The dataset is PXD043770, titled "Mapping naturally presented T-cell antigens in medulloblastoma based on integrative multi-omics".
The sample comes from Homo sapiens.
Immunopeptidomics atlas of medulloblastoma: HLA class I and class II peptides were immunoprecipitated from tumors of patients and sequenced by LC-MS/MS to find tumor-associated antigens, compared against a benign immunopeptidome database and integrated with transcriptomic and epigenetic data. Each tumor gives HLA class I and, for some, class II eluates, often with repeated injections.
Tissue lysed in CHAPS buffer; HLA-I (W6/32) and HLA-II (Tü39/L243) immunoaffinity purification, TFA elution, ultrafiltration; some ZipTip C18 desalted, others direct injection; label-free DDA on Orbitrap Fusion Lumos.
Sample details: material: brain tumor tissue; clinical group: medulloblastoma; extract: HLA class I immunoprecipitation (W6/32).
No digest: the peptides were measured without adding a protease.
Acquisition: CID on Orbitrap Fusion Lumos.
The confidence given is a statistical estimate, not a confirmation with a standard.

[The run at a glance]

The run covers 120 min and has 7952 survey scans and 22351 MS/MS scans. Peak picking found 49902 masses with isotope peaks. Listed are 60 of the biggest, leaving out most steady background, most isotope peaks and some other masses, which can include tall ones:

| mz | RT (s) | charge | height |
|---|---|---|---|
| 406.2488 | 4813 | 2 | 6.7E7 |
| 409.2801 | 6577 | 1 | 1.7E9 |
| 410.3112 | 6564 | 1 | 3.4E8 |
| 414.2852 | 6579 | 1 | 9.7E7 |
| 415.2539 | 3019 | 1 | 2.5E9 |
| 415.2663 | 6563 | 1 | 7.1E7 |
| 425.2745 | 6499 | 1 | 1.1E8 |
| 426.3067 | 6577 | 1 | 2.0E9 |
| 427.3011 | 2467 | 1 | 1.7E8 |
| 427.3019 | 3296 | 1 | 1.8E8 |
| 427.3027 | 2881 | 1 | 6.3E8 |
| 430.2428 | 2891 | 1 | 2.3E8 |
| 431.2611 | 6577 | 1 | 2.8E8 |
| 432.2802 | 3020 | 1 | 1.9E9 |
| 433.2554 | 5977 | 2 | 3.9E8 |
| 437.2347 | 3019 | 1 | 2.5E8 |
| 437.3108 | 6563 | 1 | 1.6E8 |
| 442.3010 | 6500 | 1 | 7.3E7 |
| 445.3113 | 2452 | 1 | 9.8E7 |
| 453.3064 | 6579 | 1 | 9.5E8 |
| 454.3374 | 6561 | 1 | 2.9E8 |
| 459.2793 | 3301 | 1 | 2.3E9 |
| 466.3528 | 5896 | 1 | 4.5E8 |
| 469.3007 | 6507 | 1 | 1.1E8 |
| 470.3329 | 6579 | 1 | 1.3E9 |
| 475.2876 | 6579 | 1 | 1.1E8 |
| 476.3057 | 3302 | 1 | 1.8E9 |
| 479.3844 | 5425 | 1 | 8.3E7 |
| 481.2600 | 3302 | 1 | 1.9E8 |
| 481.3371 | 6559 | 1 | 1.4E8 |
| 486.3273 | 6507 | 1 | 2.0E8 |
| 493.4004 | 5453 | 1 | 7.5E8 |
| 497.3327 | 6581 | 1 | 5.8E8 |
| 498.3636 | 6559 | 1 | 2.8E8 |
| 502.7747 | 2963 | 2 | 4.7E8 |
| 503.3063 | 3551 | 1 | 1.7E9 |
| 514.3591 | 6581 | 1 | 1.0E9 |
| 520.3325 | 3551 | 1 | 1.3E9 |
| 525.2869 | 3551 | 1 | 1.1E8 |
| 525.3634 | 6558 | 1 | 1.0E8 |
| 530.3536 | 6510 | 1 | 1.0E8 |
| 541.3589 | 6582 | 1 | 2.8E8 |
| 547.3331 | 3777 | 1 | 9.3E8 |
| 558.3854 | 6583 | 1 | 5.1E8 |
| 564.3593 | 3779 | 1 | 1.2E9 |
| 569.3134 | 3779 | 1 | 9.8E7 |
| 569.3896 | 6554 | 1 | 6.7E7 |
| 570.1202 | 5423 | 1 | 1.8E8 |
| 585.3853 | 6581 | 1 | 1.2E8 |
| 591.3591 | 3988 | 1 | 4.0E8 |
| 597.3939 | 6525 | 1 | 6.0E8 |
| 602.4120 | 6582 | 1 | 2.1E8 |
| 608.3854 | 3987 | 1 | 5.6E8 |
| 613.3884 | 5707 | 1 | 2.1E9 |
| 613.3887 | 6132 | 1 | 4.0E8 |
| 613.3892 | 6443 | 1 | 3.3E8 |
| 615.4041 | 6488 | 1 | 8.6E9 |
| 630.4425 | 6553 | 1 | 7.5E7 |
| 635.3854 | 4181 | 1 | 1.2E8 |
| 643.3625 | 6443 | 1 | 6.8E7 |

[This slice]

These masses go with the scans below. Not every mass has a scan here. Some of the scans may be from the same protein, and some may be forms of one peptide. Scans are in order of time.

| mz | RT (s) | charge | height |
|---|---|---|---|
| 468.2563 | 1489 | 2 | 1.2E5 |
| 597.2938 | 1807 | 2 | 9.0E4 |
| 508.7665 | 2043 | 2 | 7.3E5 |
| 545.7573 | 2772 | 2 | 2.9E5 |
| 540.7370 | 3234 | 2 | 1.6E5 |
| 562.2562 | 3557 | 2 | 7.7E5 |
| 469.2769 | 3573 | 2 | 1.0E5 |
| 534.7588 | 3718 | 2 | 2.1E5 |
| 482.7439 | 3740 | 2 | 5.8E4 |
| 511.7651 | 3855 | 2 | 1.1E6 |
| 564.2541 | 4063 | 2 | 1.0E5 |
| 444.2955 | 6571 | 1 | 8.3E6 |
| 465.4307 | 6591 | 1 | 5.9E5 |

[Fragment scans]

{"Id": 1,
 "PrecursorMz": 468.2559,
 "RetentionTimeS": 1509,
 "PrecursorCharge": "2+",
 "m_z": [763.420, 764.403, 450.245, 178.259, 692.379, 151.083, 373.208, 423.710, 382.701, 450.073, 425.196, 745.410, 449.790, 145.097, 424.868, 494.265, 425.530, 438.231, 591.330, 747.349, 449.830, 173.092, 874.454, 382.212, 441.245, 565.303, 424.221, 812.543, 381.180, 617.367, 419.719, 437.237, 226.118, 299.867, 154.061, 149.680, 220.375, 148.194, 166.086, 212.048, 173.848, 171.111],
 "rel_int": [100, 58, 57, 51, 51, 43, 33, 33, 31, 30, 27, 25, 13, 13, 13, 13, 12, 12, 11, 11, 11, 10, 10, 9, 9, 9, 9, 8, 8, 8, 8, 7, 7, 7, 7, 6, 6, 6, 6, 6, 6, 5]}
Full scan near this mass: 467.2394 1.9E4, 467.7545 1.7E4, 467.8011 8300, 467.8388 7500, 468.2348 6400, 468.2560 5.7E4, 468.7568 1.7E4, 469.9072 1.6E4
Proposed sequence: not identified

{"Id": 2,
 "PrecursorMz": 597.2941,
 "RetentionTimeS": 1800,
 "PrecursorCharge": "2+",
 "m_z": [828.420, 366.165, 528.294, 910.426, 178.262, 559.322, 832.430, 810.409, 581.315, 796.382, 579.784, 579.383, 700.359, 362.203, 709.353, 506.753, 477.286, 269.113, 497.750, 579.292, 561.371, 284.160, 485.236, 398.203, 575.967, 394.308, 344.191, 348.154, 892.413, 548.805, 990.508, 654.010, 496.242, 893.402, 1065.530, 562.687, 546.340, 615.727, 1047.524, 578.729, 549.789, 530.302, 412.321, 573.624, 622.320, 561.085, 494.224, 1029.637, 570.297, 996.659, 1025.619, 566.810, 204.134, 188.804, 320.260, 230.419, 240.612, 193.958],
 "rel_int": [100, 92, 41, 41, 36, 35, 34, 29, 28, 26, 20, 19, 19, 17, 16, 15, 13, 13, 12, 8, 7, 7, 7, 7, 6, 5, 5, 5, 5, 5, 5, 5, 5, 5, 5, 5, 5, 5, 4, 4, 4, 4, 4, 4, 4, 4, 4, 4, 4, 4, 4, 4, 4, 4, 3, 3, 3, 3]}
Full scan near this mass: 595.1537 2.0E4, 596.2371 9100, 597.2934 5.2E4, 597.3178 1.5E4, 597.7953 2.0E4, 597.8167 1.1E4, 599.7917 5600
Proposed sequence: SPVNSSKQPSY
Reliability: secure
Competing matches: none found
What each peak is:
y2: 269.113
y3: 366.165
y4: 494.224
y5: 622.320
y6: 709.353
y7: 796.382
y8: 910.426
b3: 284.160
b4: 398.203
b5: 485.236
b7: 700.359
b8: 828.420
b10++: 506.753
y3-H2O: 348.154
y8-H2O: 892.413
y8-NH3: 893.402
y9-H2O++: 496.242
b8-H2O: 810.409
b10-H2O++: 497.750
internal SKQ: 344.191

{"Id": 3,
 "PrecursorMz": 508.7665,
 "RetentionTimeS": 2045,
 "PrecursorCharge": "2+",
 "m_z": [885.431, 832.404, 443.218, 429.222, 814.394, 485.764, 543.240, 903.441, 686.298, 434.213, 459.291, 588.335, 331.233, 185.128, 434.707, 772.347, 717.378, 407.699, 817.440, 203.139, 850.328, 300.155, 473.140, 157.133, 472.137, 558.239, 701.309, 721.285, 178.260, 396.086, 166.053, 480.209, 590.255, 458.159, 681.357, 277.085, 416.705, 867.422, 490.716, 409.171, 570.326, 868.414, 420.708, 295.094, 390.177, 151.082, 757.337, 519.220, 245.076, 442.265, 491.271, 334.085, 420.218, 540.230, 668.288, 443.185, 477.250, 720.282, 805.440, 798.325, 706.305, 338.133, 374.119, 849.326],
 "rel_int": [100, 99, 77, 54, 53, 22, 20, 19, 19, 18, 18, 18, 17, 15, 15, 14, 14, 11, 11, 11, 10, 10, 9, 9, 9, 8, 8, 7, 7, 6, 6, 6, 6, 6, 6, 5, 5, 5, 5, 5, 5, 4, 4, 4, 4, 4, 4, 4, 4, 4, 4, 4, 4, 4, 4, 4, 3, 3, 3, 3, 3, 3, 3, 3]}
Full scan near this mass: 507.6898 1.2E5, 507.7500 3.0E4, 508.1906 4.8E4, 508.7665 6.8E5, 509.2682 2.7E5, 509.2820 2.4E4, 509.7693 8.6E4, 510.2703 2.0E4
Proposed sequence: IADEEQKAL
Reliability: secure
Competing matches: none found
What each peak is:
y2: 203.139
y3: 331.233
y4: 459.291
y5: 588.335
y6: 717.378
y7: 832.404
y7++: 416.705
y8: 903.441
b2: 185.128
b3: 300.155
b5: 558.239
b6: 686.298
b7: 814.394
b7++: 407.699
b8: 885.431
b8++: 443.218
y4-NH3: 442.265
y5-H2O: 570.326
b5-H2O: 540.230
b6-H2O: 668.288
b8-H2O: 867.422
b8-H2O++: 434.213
b8-NH3++: 434.707
a2: 157.133
internal DE: 245.076
internal DEE: 374.119

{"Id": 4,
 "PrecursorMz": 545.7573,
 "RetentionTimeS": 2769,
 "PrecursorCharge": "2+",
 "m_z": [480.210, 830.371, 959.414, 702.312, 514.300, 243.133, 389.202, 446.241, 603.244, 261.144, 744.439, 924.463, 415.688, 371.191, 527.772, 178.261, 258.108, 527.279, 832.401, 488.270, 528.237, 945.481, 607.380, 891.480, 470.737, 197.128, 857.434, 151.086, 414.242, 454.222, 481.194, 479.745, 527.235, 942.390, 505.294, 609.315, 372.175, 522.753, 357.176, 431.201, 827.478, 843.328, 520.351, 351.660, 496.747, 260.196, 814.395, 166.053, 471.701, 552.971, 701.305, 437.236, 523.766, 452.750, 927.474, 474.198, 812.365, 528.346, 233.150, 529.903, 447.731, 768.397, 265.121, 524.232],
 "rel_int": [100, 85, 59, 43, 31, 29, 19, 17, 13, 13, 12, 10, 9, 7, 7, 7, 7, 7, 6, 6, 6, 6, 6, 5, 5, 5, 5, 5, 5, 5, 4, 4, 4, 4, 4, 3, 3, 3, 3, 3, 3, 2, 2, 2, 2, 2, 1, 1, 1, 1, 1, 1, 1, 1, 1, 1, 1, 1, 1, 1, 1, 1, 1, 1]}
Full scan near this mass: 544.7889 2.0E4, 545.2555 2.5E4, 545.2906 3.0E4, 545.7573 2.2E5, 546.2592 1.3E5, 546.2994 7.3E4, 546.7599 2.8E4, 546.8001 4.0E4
Proposed sequence: M(ox)PTQEVQEL
Reliability: secure
Competing matches: none found
What each peak is:
y2: 261.144
y3: 389.202
y4: 488.270
b4: 474.198
b5: 603.244
b6: 702.312
b7: 830.371
b8: 959.414
y2-H2O: 243.133
y3-H2O: 371.191
y3-NH3: 372.175
b7-H2O: 812.365
b8-NH3: 942.390
internal QE: 258.108
internal QEV: 357.176
Further peaks fit a co-eluting peptide: SLM(ox)HSFILK, charge 2, m/z 546.30; its peaks: y2 260.196, y4 520.351, y5 607.380, y6 744.439, b7 832.401, y7 891.480, b8 945.481

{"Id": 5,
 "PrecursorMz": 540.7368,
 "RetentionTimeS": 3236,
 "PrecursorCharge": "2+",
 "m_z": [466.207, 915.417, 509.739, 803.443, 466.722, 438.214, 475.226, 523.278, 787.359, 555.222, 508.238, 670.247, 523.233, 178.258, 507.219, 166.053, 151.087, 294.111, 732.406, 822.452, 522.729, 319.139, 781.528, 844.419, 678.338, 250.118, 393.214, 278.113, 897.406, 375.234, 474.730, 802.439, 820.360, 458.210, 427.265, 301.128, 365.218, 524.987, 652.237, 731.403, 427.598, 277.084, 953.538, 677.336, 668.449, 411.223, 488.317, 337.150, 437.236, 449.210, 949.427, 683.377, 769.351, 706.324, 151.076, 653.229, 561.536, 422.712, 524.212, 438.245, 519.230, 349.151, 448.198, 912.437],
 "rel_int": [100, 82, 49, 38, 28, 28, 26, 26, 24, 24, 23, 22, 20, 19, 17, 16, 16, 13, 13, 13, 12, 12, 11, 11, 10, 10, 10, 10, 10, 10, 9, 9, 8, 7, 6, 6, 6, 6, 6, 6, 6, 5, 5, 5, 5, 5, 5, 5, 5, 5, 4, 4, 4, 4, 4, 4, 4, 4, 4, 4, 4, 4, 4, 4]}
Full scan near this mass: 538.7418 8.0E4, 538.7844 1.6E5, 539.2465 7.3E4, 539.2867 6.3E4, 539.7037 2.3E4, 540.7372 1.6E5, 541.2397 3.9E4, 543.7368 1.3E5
Proposed sequence: EPALDGGFQM(ox)
Reliability: probable
Competing matches: none found
What each peak is:
y1: 166.053
y2: 294.111
y5: 555.222
y6: 670.247
b4: 411.223
b8: 787.359
b9: 915.417
y2-NH3: 277.084
y6-H2O: 652.237
b4-H2O: 393.214
b5-H2O: 508.238
b8-H2O: 769.351
b9-H2O: 897.406
Further peaks fit a co-eluting peptide: NYADQISRL, charge 2, m/z 540.28; its peaks: b2 278.113, b3 349.151, y3 375.234, y4 488.317, y6 731.403, y7 802.439

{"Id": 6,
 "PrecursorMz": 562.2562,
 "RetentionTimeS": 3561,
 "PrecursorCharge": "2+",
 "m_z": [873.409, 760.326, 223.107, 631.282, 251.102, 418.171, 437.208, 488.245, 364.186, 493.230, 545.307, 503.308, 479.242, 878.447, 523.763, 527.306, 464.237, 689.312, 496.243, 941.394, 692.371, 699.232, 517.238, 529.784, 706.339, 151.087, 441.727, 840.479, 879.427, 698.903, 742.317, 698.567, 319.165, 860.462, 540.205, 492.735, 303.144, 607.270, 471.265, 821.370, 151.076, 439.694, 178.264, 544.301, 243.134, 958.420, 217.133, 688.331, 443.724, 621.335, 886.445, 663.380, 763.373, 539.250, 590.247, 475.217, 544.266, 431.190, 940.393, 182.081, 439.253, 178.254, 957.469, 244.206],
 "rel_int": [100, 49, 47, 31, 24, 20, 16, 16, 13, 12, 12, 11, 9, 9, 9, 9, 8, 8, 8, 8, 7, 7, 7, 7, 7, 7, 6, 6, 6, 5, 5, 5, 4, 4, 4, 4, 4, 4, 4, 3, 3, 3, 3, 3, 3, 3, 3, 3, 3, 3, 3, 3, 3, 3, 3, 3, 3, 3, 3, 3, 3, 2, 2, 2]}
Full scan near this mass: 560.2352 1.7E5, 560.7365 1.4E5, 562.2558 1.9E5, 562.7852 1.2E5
Proposed sequence: SYLENVDHF
Reliability: secure
Competing matches: none found
What each peak is:
y2: 303.144
y3: 418.171
y4: 517.238
y5: 631.282
y6: 760.326
y7: 873.409
y7++: 437.208
b2: 251.102
b3: 364.186
b4: 493.230
b5: 607.270
b6: 706.339
b7: 821.370
b8: 958.420
y6-H2O: 742.317
b4-H2O: 475.217
b5-NH3: 590.247
b6-H2O: 688.331
b6-NH3: 689.312
b8-NH3: 941.394
a2: 223.107
internal LE: 243.134
Further peaks fit a co-eluting peptide: FPGEAERVAF, charge 2, m/z 561.78; its peaks: b4 431.190, y5 621.335, y6 692.371, b8 886.445

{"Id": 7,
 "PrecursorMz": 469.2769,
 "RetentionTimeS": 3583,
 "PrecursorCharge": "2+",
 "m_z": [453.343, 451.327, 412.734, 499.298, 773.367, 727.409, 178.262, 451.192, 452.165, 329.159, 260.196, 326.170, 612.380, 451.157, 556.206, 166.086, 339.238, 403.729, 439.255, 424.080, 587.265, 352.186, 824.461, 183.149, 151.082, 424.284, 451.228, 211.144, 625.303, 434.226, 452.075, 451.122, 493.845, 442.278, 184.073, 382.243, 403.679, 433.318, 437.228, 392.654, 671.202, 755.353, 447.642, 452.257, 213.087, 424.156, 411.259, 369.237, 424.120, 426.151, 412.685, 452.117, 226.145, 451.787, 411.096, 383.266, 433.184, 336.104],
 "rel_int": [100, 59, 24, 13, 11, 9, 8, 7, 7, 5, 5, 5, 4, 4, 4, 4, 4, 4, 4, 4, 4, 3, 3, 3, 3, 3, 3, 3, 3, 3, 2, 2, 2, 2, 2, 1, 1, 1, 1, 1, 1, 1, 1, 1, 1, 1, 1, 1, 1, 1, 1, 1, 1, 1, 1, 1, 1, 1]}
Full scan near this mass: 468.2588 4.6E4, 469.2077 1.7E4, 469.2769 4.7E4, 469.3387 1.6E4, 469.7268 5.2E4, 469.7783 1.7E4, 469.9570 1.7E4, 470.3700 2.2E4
Proposed sequence: LPDLGGPRL
Reliability: secure
Competing matches: none found
What each peak is:
y4: 442.278
y5: 499.298
y6: 612.380
y7: 727.409
y8: 824.461
y8++: 412.734
b2: 211.144
b3: 326.170
b4: 439.255
b8++: 403.729
a2: 183.149
a4: 411.259

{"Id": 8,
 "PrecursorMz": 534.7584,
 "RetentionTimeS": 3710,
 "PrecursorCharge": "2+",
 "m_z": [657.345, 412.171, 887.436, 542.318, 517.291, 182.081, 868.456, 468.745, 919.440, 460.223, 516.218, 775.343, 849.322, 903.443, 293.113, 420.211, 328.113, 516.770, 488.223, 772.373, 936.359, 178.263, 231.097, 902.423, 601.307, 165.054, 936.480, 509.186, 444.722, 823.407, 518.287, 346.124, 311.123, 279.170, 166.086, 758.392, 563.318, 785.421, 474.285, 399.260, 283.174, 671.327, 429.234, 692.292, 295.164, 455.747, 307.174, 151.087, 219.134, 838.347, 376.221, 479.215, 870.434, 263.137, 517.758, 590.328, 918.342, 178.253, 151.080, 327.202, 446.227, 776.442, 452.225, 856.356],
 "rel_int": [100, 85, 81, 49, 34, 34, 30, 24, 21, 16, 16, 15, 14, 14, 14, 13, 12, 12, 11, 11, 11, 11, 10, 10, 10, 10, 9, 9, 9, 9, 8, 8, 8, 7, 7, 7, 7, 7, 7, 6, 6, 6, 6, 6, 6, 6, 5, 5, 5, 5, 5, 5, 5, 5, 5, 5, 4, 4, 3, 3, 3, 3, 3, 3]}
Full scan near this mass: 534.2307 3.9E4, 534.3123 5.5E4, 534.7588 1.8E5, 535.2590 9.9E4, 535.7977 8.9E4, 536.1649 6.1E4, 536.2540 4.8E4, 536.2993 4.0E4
Proposed sequence: SLIIDDTEY
Reliability: secure
Competing matches: none found
What each peak is:
y1: 182.081
y2: 311.123
y3: 412.171
b5: 542.318
b6: 657.345
b7: 758.392
b8: 887.436
y2-H2O: 293.113
y4-H2O: 509.186
internal TE: 231.097
internal DTE-H2O: 328.113
internal DTE: 346.124

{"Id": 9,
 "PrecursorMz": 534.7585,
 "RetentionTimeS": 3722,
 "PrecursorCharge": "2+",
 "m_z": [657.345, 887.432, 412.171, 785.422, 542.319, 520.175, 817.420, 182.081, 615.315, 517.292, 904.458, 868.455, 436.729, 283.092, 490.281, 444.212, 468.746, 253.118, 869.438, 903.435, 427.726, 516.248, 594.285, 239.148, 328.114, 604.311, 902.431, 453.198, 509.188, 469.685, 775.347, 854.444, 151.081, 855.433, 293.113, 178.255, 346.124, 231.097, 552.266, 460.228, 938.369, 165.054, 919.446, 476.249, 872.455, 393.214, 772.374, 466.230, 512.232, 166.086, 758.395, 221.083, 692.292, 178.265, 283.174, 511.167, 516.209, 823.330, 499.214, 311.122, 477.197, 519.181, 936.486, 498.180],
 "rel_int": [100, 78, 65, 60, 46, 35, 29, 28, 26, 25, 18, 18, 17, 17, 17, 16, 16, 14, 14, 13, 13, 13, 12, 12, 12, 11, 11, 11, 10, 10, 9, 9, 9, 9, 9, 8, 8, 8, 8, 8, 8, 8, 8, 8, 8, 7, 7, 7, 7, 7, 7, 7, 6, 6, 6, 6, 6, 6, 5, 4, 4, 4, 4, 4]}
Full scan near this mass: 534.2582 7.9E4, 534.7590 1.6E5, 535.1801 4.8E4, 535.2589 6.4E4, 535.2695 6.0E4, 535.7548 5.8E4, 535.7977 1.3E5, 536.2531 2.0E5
The same precursor as scan 8 and at about the same time. Shared peaks include scan 8's b5, b6, b7, b8, y1, y2 and y3.
Proposed sequence: SLIIDDTEY
Reliability: secure
Competing matches: none found
What each peak is:
y1: 182.081
y2: 311.122
y3: 412.171
b5: 542.319
b6: 657.345
b7: 758.395
b8: 887.432
y2-H2O: 293.113
y4-H2O: 509.188
internal DTE-H2O: 328.114
internal DTE: 346.124

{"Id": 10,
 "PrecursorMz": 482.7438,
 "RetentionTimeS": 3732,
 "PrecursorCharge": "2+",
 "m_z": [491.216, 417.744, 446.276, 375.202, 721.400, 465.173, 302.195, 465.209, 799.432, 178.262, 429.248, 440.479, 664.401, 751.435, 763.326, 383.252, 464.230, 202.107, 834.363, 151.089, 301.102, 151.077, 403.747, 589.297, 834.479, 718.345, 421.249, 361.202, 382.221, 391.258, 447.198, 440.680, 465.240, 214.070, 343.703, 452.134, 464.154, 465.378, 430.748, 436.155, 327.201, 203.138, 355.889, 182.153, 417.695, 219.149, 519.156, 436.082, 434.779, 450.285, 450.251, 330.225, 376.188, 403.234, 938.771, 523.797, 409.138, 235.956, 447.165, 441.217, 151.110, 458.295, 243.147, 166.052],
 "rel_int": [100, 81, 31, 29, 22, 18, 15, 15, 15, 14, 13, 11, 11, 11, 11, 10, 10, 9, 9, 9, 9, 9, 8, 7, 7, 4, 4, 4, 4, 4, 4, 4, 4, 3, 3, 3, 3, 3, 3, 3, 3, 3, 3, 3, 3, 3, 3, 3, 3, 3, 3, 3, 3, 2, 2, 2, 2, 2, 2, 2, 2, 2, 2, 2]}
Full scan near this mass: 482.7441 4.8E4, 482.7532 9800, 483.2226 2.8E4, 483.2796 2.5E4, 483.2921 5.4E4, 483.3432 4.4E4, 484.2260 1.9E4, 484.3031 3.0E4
Proposed sequence: FVGAVDPIM(ox)
Reliability: secure
Competing matches: none found
What each peak is:
y1: 166.052
y3: 376.188
y4: 491.216
y7: 718.345
b4: 375.202
b6: 589.297
b8: 799.432
a2: 219.149
internal VGAV: 327.201

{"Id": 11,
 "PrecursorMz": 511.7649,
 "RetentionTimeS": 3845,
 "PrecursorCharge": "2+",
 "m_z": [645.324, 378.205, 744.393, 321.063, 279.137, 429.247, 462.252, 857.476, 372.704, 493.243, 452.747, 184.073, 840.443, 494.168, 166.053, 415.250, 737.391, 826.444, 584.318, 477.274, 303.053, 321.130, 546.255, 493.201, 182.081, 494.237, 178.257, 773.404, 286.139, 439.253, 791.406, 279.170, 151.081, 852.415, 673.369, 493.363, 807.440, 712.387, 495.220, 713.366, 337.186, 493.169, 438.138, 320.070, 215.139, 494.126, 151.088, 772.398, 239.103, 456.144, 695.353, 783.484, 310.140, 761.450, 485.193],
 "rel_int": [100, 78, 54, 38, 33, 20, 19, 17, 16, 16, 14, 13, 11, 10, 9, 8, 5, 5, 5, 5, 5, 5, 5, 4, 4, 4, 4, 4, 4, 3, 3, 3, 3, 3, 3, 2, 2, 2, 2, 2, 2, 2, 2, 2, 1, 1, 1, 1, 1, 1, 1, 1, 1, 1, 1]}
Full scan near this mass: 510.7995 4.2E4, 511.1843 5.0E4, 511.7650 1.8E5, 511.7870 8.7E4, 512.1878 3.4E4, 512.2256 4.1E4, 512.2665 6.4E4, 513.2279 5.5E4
Proposed sequence: VADPYVVIM(ox)
Reliability: secure
Competing matches: none found
What each peak is:
y1: 166.053
y2: 279.137
y3: 378.205
y4: 477.274
y6: 737.391
y7: 852.415
b3: 286.139
b5: 546.255
b6: 645.324
b7: 744.393
b8: 857.476
y2-CH4SO: 215.139

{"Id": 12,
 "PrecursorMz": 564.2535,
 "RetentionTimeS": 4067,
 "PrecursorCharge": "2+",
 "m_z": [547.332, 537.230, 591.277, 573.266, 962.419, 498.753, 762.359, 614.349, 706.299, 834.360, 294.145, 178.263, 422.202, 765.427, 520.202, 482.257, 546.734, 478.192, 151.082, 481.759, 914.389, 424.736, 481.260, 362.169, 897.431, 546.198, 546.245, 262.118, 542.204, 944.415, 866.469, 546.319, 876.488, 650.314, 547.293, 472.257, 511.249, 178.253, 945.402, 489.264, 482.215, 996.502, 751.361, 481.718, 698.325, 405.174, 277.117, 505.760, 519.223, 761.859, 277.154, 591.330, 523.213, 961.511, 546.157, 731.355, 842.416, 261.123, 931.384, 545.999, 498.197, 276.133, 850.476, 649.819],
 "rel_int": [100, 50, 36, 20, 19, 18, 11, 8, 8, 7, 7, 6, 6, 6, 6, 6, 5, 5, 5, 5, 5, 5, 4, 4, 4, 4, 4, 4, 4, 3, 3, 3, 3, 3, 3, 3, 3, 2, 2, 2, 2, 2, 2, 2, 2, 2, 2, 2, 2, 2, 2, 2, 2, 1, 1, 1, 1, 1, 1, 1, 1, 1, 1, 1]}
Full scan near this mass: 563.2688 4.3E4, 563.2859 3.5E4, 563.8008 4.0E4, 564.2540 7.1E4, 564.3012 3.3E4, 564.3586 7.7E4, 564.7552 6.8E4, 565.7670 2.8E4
Proposed sequence: NFDTIDQQF
Reliability: secure
Competing matches: none found
What each peak is:
y2: 294.145
y3: 422.202
y4: 537.230
y5: 650.314
y6: 751.361
b2: 262.118
b4: 478.192
b5: 591.277
b6: 706.299
b7: 834.360
b8: 962.419
y2-H2O: 276.133
y2-NH3: 277.117
y3-NH3: 405.174
y4-H2O: 519.223
y4-NH3: 520.202
b5-H2O: 573.266
b8-H2O: 944.415
b8-NH3: 945.402

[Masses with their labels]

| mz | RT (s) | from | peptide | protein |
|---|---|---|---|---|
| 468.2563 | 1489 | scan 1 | not assigned | - |
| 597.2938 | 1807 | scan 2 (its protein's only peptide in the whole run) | SPVNSSKQPSY | ATP5MC1 (rests on one peptide) |
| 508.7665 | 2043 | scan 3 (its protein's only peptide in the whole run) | IADEEQKAL | TRIM44 (rests on one peptide) |
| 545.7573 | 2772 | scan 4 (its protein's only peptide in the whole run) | M(ox)PTQEVQEL | WSB1 (rests on one peptide) |
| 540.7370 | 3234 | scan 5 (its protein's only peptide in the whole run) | EPALDGGFQM(ox) | EID1 (rests on one peptide) |
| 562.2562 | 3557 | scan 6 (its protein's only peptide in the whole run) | SYLENVDHF | CAMTA2 (rests on one peptide) |
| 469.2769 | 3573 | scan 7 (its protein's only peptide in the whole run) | LPDLGGPRL | KANK3 (rests on one peptide) |
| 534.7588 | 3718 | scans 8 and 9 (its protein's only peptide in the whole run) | SLIIDDTEY | FSIP2 (rests on one peptide) |
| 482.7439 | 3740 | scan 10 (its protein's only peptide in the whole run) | FVGAVDPIM(ox) | ASL (rests on one peptide) |
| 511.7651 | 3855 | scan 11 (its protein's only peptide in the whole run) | VADPYVVIM(ox) | CPSF1 (rests on one peptide) |
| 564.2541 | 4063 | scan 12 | NFDTIDQQF | AHCTF1 |
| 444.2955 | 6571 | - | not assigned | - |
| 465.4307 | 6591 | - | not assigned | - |